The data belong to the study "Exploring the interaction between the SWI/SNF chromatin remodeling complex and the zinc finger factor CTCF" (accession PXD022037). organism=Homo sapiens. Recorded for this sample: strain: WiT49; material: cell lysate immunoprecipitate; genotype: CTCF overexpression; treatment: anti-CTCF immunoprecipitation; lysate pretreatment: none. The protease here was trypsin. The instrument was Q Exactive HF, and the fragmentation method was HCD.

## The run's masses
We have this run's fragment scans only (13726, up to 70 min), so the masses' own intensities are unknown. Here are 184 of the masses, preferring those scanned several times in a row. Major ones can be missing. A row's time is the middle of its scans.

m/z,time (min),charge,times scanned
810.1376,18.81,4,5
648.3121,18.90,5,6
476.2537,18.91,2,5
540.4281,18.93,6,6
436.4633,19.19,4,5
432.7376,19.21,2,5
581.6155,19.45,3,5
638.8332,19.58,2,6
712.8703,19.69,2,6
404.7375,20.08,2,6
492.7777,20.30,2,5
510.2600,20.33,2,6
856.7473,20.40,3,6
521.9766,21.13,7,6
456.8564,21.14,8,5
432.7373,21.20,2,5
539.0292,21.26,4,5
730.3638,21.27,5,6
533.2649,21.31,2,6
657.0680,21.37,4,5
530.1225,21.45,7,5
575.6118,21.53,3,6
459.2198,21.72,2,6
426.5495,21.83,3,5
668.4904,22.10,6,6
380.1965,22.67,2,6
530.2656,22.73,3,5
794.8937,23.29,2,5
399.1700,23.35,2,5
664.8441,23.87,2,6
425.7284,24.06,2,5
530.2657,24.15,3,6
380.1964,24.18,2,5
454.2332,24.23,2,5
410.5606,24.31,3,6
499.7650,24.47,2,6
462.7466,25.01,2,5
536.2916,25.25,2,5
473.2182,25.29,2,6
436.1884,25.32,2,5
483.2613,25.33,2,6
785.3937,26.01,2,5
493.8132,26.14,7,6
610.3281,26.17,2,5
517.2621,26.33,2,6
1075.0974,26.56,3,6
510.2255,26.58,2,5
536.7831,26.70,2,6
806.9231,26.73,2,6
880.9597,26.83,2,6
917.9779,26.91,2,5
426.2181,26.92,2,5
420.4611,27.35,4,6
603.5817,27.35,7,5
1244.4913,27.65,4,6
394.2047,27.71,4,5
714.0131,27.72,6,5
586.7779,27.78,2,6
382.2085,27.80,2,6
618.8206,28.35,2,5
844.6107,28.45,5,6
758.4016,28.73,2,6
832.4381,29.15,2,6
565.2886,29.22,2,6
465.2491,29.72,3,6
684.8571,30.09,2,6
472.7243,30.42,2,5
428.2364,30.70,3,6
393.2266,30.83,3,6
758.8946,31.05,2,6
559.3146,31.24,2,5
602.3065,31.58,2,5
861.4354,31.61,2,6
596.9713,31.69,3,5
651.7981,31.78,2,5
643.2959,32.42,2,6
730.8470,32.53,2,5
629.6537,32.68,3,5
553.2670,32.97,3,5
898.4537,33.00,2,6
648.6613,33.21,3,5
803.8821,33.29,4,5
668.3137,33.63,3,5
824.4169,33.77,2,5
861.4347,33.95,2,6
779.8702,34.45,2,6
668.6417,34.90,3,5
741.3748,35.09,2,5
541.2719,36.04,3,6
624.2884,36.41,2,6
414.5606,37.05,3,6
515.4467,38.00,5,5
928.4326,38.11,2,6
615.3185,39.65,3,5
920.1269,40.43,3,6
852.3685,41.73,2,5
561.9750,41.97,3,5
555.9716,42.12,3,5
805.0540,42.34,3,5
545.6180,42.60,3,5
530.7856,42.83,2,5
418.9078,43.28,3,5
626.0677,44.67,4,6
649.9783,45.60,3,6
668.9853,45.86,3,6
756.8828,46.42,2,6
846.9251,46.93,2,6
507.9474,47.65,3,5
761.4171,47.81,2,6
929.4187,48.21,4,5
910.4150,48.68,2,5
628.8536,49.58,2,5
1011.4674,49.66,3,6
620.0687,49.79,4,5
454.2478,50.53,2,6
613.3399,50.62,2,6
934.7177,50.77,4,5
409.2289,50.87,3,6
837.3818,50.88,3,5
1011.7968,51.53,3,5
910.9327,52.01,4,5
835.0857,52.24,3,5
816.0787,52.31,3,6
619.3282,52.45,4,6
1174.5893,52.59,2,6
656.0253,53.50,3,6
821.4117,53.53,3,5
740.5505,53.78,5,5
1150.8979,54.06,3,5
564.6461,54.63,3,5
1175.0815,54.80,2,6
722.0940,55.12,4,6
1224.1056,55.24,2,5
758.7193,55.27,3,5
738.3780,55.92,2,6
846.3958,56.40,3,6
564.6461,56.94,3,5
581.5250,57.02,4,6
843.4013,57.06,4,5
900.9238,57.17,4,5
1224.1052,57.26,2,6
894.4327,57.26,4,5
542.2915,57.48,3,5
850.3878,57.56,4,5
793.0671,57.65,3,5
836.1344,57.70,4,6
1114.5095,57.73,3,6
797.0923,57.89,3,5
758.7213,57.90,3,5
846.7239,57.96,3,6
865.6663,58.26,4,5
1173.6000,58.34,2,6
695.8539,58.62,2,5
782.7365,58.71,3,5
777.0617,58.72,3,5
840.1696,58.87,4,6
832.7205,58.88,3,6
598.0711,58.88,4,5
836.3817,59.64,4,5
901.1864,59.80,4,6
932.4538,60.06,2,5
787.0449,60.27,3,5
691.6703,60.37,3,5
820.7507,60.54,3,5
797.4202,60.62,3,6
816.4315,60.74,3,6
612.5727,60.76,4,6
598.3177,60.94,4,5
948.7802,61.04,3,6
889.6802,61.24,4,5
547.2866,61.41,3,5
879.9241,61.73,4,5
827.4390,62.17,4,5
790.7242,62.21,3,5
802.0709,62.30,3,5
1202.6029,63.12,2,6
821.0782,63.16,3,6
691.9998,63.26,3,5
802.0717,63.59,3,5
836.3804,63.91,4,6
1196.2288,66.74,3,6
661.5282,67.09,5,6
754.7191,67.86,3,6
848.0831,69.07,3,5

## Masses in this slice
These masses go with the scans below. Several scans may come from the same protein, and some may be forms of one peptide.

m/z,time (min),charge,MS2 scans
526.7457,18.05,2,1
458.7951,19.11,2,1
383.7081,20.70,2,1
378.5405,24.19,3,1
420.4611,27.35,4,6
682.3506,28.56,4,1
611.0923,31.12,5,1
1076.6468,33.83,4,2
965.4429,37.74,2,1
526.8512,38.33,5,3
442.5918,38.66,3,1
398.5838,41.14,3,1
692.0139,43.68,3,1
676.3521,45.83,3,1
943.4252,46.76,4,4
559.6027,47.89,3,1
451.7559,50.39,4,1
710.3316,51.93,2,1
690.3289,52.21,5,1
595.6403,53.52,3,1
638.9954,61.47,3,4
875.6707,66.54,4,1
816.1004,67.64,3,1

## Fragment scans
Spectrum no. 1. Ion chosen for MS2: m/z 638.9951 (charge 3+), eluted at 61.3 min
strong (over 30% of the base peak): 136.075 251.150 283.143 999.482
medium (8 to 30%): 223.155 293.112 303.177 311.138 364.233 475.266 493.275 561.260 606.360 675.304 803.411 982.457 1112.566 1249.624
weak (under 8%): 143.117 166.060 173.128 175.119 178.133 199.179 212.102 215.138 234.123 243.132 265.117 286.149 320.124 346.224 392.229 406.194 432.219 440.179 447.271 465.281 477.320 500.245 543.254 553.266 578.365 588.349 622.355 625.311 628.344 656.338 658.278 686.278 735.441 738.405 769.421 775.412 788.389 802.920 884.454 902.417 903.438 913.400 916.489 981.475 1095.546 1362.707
Assignments:
  802.920 y13++
  884.454 y14++ +Y
  311.138 b2 +FY
  283.143 a2
  136.075 imm Y
Rank 1: FYQLELVNRETNFNK
Confidence: 0.55
Not ruled out: other, probability 0.45
Source protein: Protein FAM184A (FAM184A, Q8NB25), if the peptide is right

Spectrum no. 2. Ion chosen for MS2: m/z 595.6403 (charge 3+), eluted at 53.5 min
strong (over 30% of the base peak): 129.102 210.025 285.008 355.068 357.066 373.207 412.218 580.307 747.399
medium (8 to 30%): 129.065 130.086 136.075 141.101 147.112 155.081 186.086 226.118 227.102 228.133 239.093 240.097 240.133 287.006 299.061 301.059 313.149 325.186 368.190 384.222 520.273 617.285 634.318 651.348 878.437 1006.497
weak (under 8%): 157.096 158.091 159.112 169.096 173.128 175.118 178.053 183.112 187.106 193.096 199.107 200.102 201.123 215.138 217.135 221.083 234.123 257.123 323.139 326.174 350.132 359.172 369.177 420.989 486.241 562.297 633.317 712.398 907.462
Assignments:
  147.112 y1 +K
  373.207 y3 +PE
  187.106 y3++
  520.273 y4 +F
  634.318 y5 +N
  747.399 y6 +L
  878.437 y7 +M
  1006.497 y8 +Q
  313.149 b3 +SPQ
  412.218 b4 +V
  580.307 b6 +PA
  651.348 b7 +A
  907.462 b9 +QQ
  129.102 y1-H2O
  130.086 y1-NH3
  617.285 y5-NH3
  562.297 b6-H2O
  157.096 a2
  384.222 a4
  240.133 PAA internal
  325.186 PQV internal
  359.172 MLN internal
  368.190 PAAQ internal
Rank 1: SPQVPAAQQMLNFPEK
Confidence: 0.99
Source protein: SWI/SNF complex subunit SMARCC1 (SMARCC1, Q92922)

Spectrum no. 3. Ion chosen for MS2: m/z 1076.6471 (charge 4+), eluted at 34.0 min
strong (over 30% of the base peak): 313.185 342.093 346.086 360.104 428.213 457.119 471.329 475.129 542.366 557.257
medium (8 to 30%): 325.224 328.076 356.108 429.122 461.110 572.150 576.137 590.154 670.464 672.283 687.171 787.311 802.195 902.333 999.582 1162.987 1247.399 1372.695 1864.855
Assignments:
  471.329 y4
  542.366 y5 +A
  670.464 y6 +K
  999.582 y9 +AEE
  1372.695 y12 +DEE
  1864.855 y16
  1162.987 y20++
  313.185 b3 +(cam)-LAA
  428.213 b4 +D
  557.257 b5 +E
  672.283 b6 +D
  787.311 b7 +D
  902.333 b8 +D
  325.224 PVK internal
  342.093 DED-H2O internal
  346.086 DDD internal
  360.104 DED internal
  475.129 DEDD internal
Rank 1: (cam)-LAADEDDDDDDEEDDDEDDDDDDFDDEEAEEKAPVKK
Confidence: 0.40
Not ruled out: other, probability 0.60
Source protein: Nucleophosmin (NPM1, P06748), if the peptide is right

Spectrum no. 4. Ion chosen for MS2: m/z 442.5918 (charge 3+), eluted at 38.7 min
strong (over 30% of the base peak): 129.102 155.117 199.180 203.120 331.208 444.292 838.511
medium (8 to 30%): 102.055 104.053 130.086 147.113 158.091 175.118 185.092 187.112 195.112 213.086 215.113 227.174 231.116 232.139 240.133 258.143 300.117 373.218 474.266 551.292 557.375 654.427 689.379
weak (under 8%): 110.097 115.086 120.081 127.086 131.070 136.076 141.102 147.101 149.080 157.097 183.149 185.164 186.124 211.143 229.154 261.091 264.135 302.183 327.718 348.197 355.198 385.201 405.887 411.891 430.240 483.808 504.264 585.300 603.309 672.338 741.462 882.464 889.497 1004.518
Assignments:
  175.118 y1 +R
  232.139 y2 +G
  331.208 y3 +V
  444.292 y4 +L
  557.375 y5 +L
  654.427 y6 +P
  327.718 y6++
  741.462 y7 +S
  838.511 y8 +P
  483.808 y9++ +K
  231.116 b2 +VM
  585.300 b5 +EKP
  672.338 b6 +S
  385.201 b7++ +P
  158.091 y1-NH3
  215.113 y2-NH3
  203.120 a2
  355.198 EKP internal
  102.055 imm E
  104.053 imm M
Rank 1: VMEKPSPLLVGR
Confidence: 0.99
Source protein: Ras GTPase-activating protein-binding protein 2 (G3BP2, Q9UN86) (or a close relative)

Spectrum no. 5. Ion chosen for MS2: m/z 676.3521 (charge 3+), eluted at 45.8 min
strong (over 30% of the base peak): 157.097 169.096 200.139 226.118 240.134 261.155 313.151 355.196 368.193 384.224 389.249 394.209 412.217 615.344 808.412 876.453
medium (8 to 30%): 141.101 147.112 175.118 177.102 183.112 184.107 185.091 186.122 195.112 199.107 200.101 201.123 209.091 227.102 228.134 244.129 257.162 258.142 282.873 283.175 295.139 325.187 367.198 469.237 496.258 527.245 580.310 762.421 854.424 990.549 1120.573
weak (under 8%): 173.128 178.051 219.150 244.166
Against scan 2, this peptide measures about 242.14 Da heavier. The peaks in common include scan 2's b3, b4, b6 and y1. Shifted by that mass: scan 2's y3 to 615.344 (y5 here), y5 to 876.453 (y7 here), y7 to 1120.573 (y9 here).
Assignments:
  147.112 y1 +K
  261.155 y2 +N
  389.249 y3 +K
  615.344 y5 +PE
  876.453 y7 +NF
  1120.573 y9 +ML
  808.412 y14++
  185.091 b2 +SP
  313.151 b3 +Q
  412.217 b4 +V
  580.310 b6 +PA
  244.129 y2-NH3
  295.139 b3-H2O
  394.209 b4-H2O
  157.097 a2
  384.224 a4
  141.101 PA-CO internal
  169.096 PA internal
  199.107 PE-CO internal
  200.101 AQ internal
  200.139 QV-CO internal
  209.091 PE-H2O internal
  226.118 PQ internal
  227.102 PE internal
  228.134 QV internal
  240.134 PAA internal
  258.142 EK internal
  325.187 PQV internal
  355.196 PEK internal
  368.193 PAAQ internal
  469.237 PEKN internal
Rank 1: SPQVPAAQQMLNFPEKNK
Confidence: 0.99
Source protein: SWI/SNF complex subunit SMARCC1 (SMARCC1, Q92922)

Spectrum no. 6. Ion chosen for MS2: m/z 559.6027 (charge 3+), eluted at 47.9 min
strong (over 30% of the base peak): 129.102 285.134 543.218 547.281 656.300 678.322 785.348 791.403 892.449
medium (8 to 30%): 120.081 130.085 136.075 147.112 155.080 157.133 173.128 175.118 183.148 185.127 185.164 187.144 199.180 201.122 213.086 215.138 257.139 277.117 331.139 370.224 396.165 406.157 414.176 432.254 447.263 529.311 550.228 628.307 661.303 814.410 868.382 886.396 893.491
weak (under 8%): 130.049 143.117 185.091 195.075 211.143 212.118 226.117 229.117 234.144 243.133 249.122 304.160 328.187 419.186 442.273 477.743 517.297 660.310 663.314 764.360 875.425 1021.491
Assignments:
  147.112 y1 +K
  432.254 y3 +RE
  547.281 y4 +D
  678.322 y5 +M
  791.403 y6 +I
  892.449 y7 +T
  1021.491 y8 +E
  285.134 b2 +HF
  414.176 b3 +E
  543.218 b4 +E
  656.300 b5 +L
  785.348 b6 +E
  886.396 b7 +T
  129.102 y1-H2O
  130.085 y1-NH3
  660.310 y5-H2O
  661.303 y5-NH3
  875.425 y7-NH3
  396.165 b3-H2O
  868.382 b7-H2O
  257.139 a2
  628.307 a5
  187.144 TI-CO internal
  215.138 TI internal
  243.133 EL internal
  249.122 FE-CO internal
  277.117 FE internal
  406.157 FEE internal
  120.081 imm F
Rank 1: HFEELETIMDREK
Confidence: 0.99
Source protein: SWI/SNF complex subunit SMARCC1 (SMARCC1, Q92922)

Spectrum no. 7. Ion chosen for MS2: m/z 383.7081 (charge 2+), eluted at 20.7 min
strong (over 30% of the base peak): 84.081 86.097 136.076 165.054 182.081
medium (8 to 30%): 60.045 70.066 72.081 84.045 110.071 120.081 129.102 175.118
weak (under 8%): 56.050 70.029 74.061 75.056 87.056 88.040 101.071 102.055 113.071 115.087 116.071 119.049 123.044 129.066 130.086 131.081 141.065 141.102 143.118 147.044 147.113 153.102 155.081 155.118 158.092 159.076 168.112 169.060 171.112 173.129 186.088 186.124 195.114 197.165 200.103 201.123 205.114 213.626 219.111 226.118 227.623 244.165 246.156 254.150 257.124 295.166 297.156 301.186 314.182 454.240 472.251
Assignments:
  182.081 y1 +Y
  295.166 y2 +L
  186.124 b2 +KG
  314.182 b3 +Q
  472.251 b5 +AS
  168.112 b2-H2O
  297.156 b3-NH3
  454.240 b5-H2O
  227.623 b5-H2O++
  131.081 AS-CO internal
  141.065 AS-H2O internal
  158.092 GQ-CO internal
  159.076 AS internal
  173.129 SL-CO internal
  186.088 GQ internal
  200.103 QA internal
  201.123 SL internal
  257.124 GQA internal
  60.045 imm S
  84.045 imm Q-NH3
  84.081 imm K-NH3
  86.097 imm L/I
  101.071 imm Q
  136.076 imm Y
Rank 1: KGQASLY
Confidence: 0.85
Not ruled out: other, probability 0.15
Source protein: SWI/SNF complex subunit SMARCC1 (SMARCC1, Q92922)

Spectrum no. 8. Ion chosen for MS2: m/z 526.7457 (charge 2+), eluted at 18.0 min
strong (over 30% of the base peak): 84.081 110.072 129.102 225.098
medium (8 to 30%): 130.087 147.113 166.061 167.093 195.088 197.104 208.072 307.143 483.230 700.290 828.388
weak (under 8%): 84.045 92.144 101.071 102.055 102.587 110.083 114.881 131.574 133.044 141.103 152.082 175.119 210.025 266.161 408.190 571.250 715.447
Assignments:
  147.113 y1 +K
  307.143 y2 +C(cam)
  408.190 y3 +T
  571.250 y4 +Y
  700.290 y5 +E
  828.388 y6 +K
  483.230 y7++ +H
  225.098 b2 +SH
  129.102 y1-H2O
  130.087 y1-NH3
  197.104 a2
  266.161 HK internal
  84.045 imm E-H2O
  84.081 imm K-NH3
  102.055 imm E
  110.072 imm H
  133.044 imm C(cam)
Rank 1: SHKEYTC(cam)K
Confidence: 0.99

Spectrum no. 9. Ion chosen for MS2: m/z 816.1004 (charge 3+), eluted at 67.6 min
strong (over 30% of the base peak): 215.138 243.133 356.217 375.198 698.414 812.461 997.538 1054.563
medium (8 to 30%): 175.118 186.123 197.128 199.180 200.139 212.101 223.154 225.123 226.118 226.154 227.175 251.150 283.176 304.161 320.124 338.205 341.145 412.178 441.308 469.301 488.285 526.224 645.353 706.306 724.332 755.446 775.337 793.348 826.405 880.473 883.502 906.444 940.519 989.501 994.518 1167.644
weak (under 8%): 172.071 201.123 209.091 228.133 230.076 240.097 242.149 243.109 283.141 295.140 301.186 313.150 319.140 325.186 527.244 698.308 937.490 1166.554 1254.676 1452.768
Assignments:
  175.118 y1 +R
  304.161 y2 +E
  375.198 y3 +A
  488.285 y4 +L
  301.186 y5++ +L
  698.414 y6 +P
  755.446 y7 +G
  812.461 y8 +G
  883.502 y9 +A
  940.519 y10 +G
  997.538 y11 +G
  1054.563 y12 +G
  1167.644 y13 +L
  1254.676 y14 +S
  1452.768 y16 +PT
  989.501 y22++
  243.133 b2 +EL
  356.217 b3 +L
  469.301 b4 +L
  880.473 b8
  937.490 b9 +G
  994.518 b10 +G
  225.123 b2-H2O
  338.205 b3-H2O
  215.138 a2
  441.308 a4
  172.071 GGG internal
  199.180 LL-CO internal
  201.123 SL internal
  212.101 GGP internal
  226.118 PQ internal
  227.175 LL internal
  228.133 LGG internal
  243.109 GGGA internal
  283.141 AGGP internal
  313.150 GGPT internal
  325.186 GGPL internal
  341.145 PQD internal
  412.178 PQDA internal
  526.224 PQDAGG internal
Rank 1: ELLLPQDAGGPTSLGGGAGGPLLAER
Confidence: 0.99
Source protein: Zinc finger and BTB domain-containing protein 10 (ZBTB10, Q96DT7)

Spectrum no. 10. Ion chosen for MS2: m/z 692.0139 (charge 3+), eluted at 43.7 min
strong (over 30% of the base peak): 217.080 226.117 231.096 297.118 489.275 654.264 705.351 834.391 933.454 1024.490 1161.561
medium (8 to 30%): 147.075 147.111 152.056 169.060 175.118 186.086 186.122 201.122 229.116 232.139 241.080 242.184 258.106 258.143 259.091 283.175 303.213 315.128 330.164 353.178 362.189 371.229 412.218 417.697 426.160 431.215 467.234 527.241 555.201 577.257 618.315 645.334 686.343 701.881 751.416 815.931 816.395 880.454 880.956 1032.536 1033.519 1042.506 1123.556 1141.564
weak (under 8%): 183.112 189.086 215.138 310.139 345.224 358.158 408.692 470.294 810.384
Assignments:
  147.111 y1 +K
  303.213 y2 +R
  489.275 y4 +GE
  618.315 y5 +E
  705.351 y6 +S
  353.178 y6++
  834.391 y7 +E
  417.697 y7++
  933.454 y8 +V
  467.234 y8++
  1032.536 y9 +V
  1161.561 y10 +E
  645.334 y11++ +K
  701.881 y12++ +L
  751.416 y13++ +V
  815.931 y14++ +E
  880.454 y15++ +E
  315.128 b3 +EGQ
  1042.506 b9
  1141.564 b10 +V
  816.395 y7-H2O
  408.692 y7-H2O++
  169.060 b2-H2O
  297.118 b3-H2O
  426.160 b4-H2O
  555.201 b5-H2O
  654.264 b6-H2O
  1024.490 b9-H2O
  1123.556 b10-H2O
  686.343 p-NH3+++
  186.086 GQ internal
  189.086 ES-CO internal
  201.122 EV-CO internal
  217.080 ES internal
  229.116 EV internal
  231.096 EE-CO internal
  241.080 EE-H2O internal
  242.184 LK internal
  258.106 QE internal
  258.143 KE internal
  259.091 EE internal
  358.158 EEV internal
  371.229 LKE internal
  470.294 EVLK internal
  880.956 y15++ M+1
Rank 1: EGQEEVLKEVVESEGERK
Confidence: 0.99
Source protein: SWI/SNF complex subunit SMARCC2 (SMARCC2, Q8TAQ2)

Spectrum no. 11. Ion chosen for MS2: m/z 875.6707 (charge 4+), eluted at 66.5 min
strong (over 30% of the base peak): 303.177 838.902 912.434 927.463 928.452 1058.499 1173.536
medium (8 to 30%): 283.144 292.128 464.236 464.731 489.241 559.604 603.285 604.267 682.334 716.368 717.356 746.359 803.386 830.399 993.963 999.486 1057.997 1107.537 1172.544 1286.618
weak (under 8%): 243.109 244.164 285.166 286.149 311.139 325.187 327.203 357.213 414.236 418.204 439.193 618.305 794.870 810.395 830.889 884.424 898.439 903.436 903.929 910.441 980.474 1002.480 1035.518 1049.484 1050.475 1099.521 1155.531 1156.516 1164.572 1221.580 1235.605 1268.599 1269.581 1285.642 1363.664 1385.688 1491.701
Assignments: none
Rank 1: none found

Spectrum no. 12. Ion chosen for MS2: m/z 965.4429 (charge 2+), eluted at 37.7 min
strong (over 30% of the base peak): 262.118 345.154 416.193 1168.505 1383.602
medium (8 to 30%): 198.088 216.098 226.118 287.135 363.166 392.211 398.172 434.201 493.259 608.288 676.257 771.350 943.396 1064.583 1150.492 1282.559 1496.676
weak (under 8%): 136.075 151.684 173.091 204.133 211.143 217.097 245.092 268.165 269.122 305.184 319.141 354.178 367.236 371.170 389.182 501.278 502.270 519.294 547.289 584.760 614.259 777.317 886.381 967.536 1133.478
Assignments:
  204.133 y2 +GK
  305.184 y3 +T
  392.211 y4 +S
  493.259 y5 +T
  608.288 y6 +D
  771.350 y7 +Y
  886.381 y8 +D
  943.396 y9 +G
  1168.505 y11 +PQ
  584.760 y11++
  262.118 b2 +FN
  1150.492 y11-H2O
  245.092 b2-NH3
  226.118 PQ internal
  676.257 PQGDYD internal
  136.075 imm Y
Rank 1: FNAVLTN(deam)PQGDYDTSTGK as its M+1 isotope
Confidence: 0.90
Source protein: Complement C1q subcomponent subunit C (C1QC, P02747)

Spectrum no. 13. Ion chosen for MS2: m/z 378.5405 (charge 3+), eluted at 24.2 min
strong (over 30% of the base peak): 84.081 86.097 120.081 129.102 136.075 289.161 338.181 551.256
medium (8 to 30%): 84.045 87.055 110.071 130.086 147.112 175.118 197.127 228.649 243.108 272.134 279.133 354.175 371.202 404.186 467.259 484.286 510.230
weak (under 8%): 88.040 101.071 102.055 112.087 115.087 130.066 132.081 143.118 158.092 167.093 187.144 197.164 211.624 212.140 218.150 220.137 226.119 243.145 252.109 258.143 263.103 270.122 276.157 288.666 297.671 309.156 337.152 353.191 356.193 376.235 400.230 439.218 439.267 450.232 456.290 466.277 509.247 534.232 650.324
Assignments:
  175.118 y1 +R
  289.161 y2 +N
  404.186 y3 +D
  551.256 y4 +F
  650.324 y5 +V
  243.145 b2 +KN
  371.202 b3 +Q
  484.286 b4 +I
  158.092 y1-NH3
  272.134 y2-NH3
  534.232 y4-NH3
  226.119 b2-NH3
  353.191 b3-H2O
  354.175 b3-NH3
  466.277 b4-H2O
  467.259 b4-NH3
  456.290 a4
  243.108 NQ internal
  263.103 FD internal
  356.193 NQI internal
  84.045 imm Q-NH3
  84.081 imm K-NH3
  86.097 imm L/I
  87.055 imm N
  88.040 imm D
  101.071 imm Q
  112.087 imm R-NH3
  120.081 imm F
Rank 1: KNQIVFDNR
Confidence: 0.99
Source protein: Protein enabled homolog (ENAH, Q8N8S7)

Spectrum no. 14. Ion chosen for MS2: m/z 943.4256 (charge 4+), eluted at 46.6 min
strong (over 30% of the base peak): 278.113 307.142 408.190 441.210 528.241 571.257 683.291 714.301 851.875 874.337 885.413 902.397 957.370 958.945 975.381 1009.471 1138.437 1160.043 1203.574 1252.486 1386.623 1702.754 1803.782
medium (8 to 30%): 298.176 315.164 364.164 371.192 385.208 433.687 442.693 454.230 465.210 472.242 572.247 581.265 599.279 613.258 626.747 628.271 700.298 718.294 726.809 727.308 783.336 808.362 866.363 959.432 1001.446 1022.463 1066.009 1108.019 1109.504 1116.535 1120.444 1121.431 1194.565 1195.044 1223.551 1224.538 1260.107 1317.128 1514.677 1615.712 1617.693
Against scan 8, this peptide measures about 2718.20 Da heavier. The peaks in common include that scan's y2, y3, y4 and y5.
Assignments:
  307.142 y2 +C(cam)K
  408.190 y3 +T
  571.257 y4 +Y
  700.298 y5 +E
  885.413 y6 +K(cam)
  1022.463 y7 +H
  1109.504 y8 +S
  1223.551 y9 +N
  1386.623 y10 +Y
  1514.677 y11 +Q
  1615.712 y12 +T
  808.362 y12++
  1702.754 y13 +S
  851.875 y13++
  1803.782 y14 +T
  902.397 y14++
  958.945 y15++ +L
  1009.471 y16++ +T
  1066.009 y17++ +L
  1116.535 y18++ +T
  1160.043 y19++ +S
  1203.574 y20++ +S
  1260.107 y21++ +L
  1317.128 y22++ +N
  441.210 b4
  528.241 b5 +S
  599.279 b6 +A
  714.301 b7 +D
  874.337 b8 +C(cam)
  975.381 b9 +T
  1138.437 b10 +Y
  1252.486 b11 +N
  1108.019 y18-NH3++
  1194.565 y20-H2O++
  1195.044 y20-NH3++
  581.265 b6-H2O
  957.370 b9-H2O
  1120.444 b10-H2O
  1121.431 b10-NH3
  278.113 YN internal
  315.164 K(cam)E internal
  613.258 PQNSAD internal
Rank 1: TPQNSADC(cam)TYNLSSTLTLTSTQYNSHK(cam)EYTC(cam)K
Confidence: 0.60
Not ruled out: TPQNSADC(cam)TYNLSSTLTLTSTQYNSH(cam)KEYTC(cam)K, probability 0.10; other, probability 0.30
Localization is not certain.

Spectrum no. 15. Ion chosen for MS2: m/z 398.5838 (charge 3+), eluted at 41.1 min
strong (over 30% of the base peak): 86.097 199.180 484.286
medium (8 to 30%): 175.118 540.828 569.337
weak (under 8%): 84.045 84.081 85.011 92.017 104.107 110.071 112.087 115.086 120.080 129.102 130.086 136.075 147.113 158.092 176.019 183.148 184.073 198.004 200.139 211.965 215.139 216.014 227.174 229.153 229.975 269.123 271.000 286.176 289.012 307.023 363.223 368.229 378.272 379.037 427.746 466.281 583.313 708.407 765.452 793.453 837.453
Assignments:
  175.118 y1 +R
  569.337 y5
  363.223 y6++ +R
  427.746 y7++ +E
  484.286 y8++ +L
  540.828 y9++ +L
  227.174 b2 +LL
  158.092 y1-NH3
  368.229 y3-NH3
  708.407 y6-NH3
  837.453 y7-NH3
  199.180 a2
  84.045 imm E-H2O
  86.097 imm L/I
  112.087 imm R-NH3
Rank 1: LLLERPSPIR
Confidence: 0.99
Source protein: RNA-binding protein 15 (RBM15, Q96T37)

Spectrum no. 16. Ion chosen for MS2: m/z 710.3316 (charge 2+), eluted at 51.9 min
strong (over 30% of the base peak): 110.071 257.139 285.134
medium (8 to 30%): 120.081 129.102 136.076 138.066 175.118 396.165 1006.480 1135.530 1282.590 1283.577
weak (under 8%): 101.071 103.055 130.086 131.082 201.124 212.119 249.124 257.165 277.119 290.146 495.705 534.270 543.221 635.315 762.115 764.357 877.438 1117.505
Against scan 6, this peptide measures about 257.14 Da lighter. The peaks in common include scan 6's b2 and b4. Shifted by that mass: scan 6's y3 to 175.118 (y1 here), y4 to 290.146 (y2 here), y6 to 534.270 (y4 here), y7 to 635.315 (y5 here), y8 to 764.357 (y6 here).
Assignments:
  175.118 y1 +R
  290.146 y2 +D
  534.270 y4 +IM
  635.315 y5 +T
  764.357 y6 +E
  877.438 y7 +L
  1006.480 y8 +E
  1135.530 y9 +E
  1282.590 y10 +F
  285.134 b2 +HF
  543.221 b4 +EE
  1117.505 y9-H2O
  396.165 b3-H2O
  257.139 a2
  249.124 FE-CO internal
  277.119 FE internal
  110.071 imm H
  120.081 imm F
Rank 1: HFEELETIMDR
Confidence: 0.99
Source protein: SWI/SNF complex subunit SMARCC1 (SMARCC1, Q92922) (or a close relative)

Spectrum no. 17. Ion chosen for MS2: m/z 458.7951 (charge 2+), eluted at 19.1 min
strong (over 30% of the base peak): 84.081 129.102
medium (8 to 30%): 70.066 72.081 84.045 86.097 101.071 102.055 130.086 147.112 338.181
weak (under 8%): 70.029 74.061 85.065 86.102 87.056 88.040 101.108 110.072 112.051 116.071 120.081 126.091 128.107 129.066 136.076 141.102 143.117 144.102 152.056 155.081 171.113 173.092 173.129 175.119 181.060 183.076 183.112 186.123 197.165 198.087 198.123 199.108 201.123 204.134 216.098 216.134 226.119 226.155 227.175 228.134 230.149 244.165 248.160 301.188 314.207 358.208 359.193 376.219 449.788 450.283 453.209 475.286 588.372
Assignments:
  147.112 y1 +K
  248.160 y2 +T
  376.219 y3 +Q
  475.286 y4 +V
  588.372 y5 +L
  216.134 b2 +KS
  129.102 y1-H2O
  130.086 y1-NH3
  230.149 y2-H2O
  358.208 y3-H2O
  359.193 y3-NH3
  198.123 b2-H2O
  199.108 b2-NH3
  101.108 a1
  449.788 p-H2O++
  450.283 p-NH3++
  314.207 SLL internal
  72.081 imm V
  74.061 imm T
  84.045 imm Q-NH3
  84.081 imm K-NH3
  86.097 imm L/I
  101.071 imm Q
Rank 1: KSLLVQTK
Confidence: 0.99
Source protein: Large ribosomal subunit protein uL3 (RPL3, P39023)

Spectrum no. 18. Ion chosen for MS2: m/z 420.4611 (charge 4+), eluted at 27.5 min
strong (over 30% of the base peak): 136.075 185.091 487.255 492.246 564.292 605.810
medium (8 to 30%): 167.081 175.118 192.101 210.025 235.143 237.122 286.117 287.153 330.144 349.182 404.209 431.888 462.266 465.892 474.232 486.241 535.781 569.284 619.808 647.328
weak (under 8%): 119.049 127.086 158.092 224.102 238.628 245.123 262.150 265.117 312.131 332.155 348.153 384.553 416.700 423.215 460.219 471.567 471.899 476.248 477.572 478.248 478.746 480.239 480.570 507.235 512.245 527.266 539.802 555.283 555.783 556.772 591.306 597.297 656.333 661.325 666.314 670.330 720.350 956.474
Assignments:
  175.118 y1 +R
  262.150 y2 +S
  349.182 y3 +S
  462.266 y4 +L
  591.306 y5 +E
  720.350 y6 +E
  487.255 y8++ +PR
  535.781 y9++ +P
  564.292 y10++ +G
  480.239 b8++
  158.092 y1-NH3
  245.123 y2-NH3
  332.155 y3-NH3
  287.153 y5-H2O++
  956.474 y8-NH3
  478.248 y8-H2O++
  478.746 y8-NH3++
  527.266 y9-NH3++
  555.283 y10-H2O++
  555.783 y10-NH3++
  237.122 YT-CO internal
  265.117 YT internal
  512.245 PREE internal
  136.075 imm Y
Rank 1: (cam)-VYTMGPPREELSSR
Confidence: 0.75
Not ruled out: other, probability 0.25

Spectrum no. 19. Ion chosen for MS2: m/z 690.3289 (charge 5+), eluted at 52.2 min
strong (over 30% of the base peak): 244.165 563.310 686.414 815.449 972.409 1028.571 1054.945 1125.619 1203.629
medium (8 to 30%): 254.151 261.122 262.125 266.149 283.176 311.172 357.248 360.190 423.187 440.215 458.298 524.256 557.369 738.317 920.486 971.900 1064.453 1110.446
Assignments:
  244.165 y2 +PK
  357.248 y3 +L
  458.298 y4 +T
  557.369 y5 +V
  686.414 y6 +E
  815.449 y7 +E
  1028.571 y9 +NV
  1125.619 y10 +P
  563.310 y10++
  738.317 b6
  1110.446 b9 +QED
  971.900 b16++
  1054.945 b18-H2O++
  311.172 VPN internal
  440.215 PNVE internal
  972.409 b16++ M+1
Rank 1: GHREEEQEDLTKDMDEPSPVPNVEEVTLPK
Confidence: 0.90
Source protein: SWI/SNF complex subunit SMARCC2 (SMARCC2, Q8TAQ2)

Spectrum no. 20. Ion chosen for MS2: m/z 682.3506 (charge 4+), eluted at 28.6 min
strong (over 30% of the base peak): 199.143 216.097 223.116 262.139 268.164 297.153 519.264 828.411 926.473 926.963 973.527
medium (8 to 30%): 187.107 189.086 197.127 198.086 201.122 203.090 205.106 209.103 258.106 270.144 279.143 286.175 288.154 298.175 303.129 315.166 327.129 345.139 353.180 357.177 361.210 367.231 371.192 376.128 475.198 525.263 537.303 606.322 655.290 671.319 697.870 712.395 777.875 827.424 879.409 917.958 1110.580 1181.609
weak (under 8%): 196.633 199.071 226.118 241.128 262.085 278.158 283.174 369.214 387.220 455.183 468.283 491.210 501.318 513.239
Assignments:
  262.139 y2 +DK
  361.210 y3 +V
  973.527 y9
  1110.580 y10 +H
  1181.609 y11 +A
  697.870 y13++ +NV
  777.875 y14++ +C(cam)
  828.411 y15++ +T
  926.473 y17++ +PV
  199.143 b2 +VV
  286.175 b3 +S
  917.958 y17-NH3++
  268.164 b3-H2O
  367.231 b4-H2O
  468.283 b5-H2O
  187.107 VS internal
  189.086 TS internal
  197.127 PV internal
  198.086 SQ-H2O internal
  201.122 VT internal
  209.103 AH internal
  216.097 SQ internal
  226.118 QP internal
  262.085 TC(cam) internal
  270.144 PAT internal
  288.154 SVT internal
  298.175 PVT internal
  303.129 SSQ internal
  376.128 TC(cam)N internal
  387.220 VSVT internal
  475.198 VTC(cam)N internal
  671.319 PVTC(cam)NV internal
Rank 1: VVSVTSSSQPVTC(cam)NVAHPATNTKVDK
Confidence: 0.90

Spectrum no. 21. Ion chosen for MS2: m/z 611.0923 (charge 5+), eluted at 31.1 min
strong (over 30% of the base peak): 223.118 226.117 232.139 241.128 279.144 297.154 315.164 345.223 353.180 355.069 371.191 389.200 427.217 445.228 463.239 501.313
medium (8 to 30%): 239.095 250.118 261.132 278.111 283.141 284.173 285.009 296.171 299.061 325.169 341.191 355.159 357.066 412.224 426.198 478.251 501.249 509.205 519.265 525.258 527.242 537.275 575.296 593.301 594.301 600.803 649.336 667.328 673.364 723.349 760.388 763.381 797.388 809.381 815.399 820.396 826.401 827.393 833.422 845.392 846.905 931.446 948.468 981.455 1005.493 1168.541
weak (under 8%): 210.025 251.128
Assignments:
  341.191 y2 +H(cam)K
  478.251 y3 +H
  296.171 y4++ +I
  820.396 y6 +ND
  948.468 y7 +Q
  1005.493 y8 +G
  1168.541 y9 +Y
  846.905 y14++
  931.446 y7-NH3
Rank 1: NSSYVHGGVDASGKPQEAVYGQNDIHH(cam)K
Confidence: 0.30
Not ruled out: NSSYVHGGVDASGKPQEAVYGQNDIH(cam)HK, probability 0.05; other, probability 0.65
Localization is not certain.
Source protein: Ras GTPase-activating protein-binding protein 2 (G3BP2, Q9UN86), if the peptide is right

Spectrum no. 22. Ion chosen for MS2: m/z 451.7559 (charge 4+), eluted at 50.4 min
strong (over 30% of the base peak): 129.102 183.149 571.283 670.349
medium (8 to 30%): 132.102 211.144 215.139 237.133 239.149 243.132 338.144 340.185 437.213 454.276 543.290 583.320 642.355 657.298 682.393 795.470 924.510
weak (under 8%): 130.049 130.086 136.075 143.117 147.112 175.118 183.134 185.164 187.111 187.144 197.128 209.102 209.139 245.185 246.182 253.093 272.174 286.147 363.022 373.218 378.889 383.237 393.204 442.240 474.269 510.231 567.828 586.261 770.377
Assignments:
  147.112 y1 +K
  246.182 y2 +V
  383.237 y3 +H
  454.276 y4 +A
  583.320 y5 +E
  682.393 y6 +V
  795.470 y7 +L
  924.510 y8 +E
  567.828 y10++ +PL
  378.889 y10+++
  442.240 b3 +(cam)-VRE
  571.283 b4 +E
  286.147 b4++
  670.349 b5 +V
  130.086 y1-NH3
  129.102 a1
  543.290 a4
  642.355 a5
  183.149 PL-CO internal
  197.128 VP internal
  209.102 AH internal
  209.139 HV-CO internal
  211.144 PL internal
  215.139 LE-CO internal
  237.133 HV internal
  243.132 LE internal
  338.144 EAH internal
  340.185 PLE internal
  437.213 VEAH internal
Rank 1: (cam)-VREEVPLELVEAHVK
Confidence: 0.60
Not ruled out: VRE(cam)EVPLELVEAHVK, probability 0.10; other, probability 0.30
Localization is not certain.
Source protein: SWI/SNF complex subunit SMARCC1 (SMARCC1, Q92922), if the peptide is right

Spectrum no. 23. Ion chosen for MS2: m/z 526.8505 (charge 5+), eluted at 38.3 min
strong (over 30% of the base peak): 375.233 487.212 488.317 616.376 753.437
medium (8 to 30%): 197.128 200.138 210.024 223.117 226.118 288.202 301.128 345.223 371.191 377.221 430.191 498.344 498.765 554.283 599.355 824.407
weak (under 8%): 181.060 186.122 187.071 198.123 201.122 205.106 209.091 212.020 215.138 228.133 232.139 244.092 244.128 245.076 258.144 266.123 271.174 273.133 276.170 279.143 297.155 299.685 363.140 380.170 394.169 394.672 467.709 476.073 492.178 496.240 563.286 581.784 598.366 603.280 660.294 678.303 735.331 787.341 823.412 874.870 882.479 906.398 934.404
Assignments:
  288.202 y2 +LR
  375.233 y3 +S
  488.317 y4 +L
  616.376 y5 +Q
  753.437 y6 +H
  377.221 y6++
  882.479 y7 +E
  498.765 y8++ +N
  563.286 y9++ +E
  735.331 y12++ +DND
  244.092 b2 +(cam)-AD
  487.212 b4 +KD
  787.341 b6 +YH
  394.169 b6++
  934.404 b7 +F
  467.709 b7++
  874.870 b14++
  271.174 y2-NH3
  598.366 y5-H2O
  599.355 y5-NH3
  299.685 y5-H2O++
  554.283 y9-H2O++
  201.122 LS internal
  244.128 DK internal
  245.076 DE internal
  266.123 HQ internal
  273.133 YH-CO internal
  276.170 FK internal
  301.128 YH internal
Rank 1: (cam)-ADKDYHFKVDNDENEHQLSLR
Confidence: 0.60
Not ruled out: ADKDYH(cam)FKVDNDENEHQLSLR, probability 0.10; other, probability 0.30
Localization is not certain.
Source protein: Nucleophosmin (NPM1, P06748), if the peptide is right

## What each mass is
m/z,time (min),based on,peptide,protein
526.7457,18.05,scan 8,SHKEYTC(cam)K,-
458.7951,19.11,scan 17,KSLLVQTK,RPL3
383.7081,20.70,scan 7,KGQASLY,SMARCC1
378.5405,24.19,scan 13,KNQIVFDNR,ENAH
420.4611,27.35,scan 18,(cam)-VYTMGPPREELSSR (uncertain),-
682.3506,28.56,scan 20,VVSVTSSSQPVTC(cam)NVAHPATNTKVDK,-
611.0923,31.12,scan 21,NSSYVHGGVDASGKPQEAVYGQNDIHH(cam)K (only a guess),"G3BP2, if the peptide is right"
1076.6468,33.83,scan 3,(cam)-LAADEDDDDDDEEDDDEDDDDDDFDDEEAEEKAPVKK (only a guess),"NPM1, if the peptide is right"
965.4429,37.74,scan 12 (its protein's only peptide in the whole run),FNAVLTN(deam)PQGDYDTSTGK as its M+1 isotope,C1QC (rests on one peptide)
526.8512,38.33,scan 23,(cam)-ADKDYHFKVDNDENEHQLSLR (uncertain),"NPM1, if the peptide is right"
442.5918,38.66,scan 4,VMEKPSPLLVGR,G3BP2 (or a close relative)
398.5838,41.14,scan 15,LLLERPSPIR,RBM15
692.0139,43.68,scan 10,EGQEEVLKEVVESEGERK,SMARCC2
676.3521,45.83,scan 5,SPQVPAAQQMLNFPEKNK,SMARCC1
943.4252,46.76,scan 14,TPQNSADC(cam)TYNLSSTLTLTSTQYNSHK(cam)EYTC(cam)K (uncertain),-
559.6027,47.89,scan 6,HFEELETIMDREK,SMARCC1
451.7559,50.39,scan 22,(cam)-VREEVPLELVEAHVK (uncertain),"SMARCC1, if the peptide is right"
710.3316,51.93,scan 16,HFEELETIMDR,SMARCC1 (or a close relative)
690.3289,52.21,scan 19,GHREEEQEDLTKDMDEPSPVPNVEEVTLPK,SMARCC2
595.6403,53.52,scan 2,SPQVPAAQQMLNFPEK,SMARCC1
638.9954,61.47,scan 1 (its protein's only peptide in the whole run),FYQLELVNRETNFNK (uncertain),"FAM184A, if the peptide is right (rests on one peptide)"
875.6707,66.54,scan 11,no label,-
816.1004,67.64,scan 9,ELLLPQDAGGPTSLGGGAGGPLLAER,ZBTB10

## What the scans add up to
- Scans 2, 5, 6, 7 and 16: 5 peptides of SWI/SNF complex subunit SMARCC1 (SMARCC1, Q92922). These scans cover residues 346-352, 573-590 and 913-925 of its 1105 residues. 1 of the peptides could also come from a close relative. Scan 22 may belong here too.
- Scans 10 and 19: 2 peptides of SWI/SNF complex subunit SMARCC2 (SMARCC2, Q8TAQ2). These scans cover residues 330-359 and 829-846 of its 1214 residues.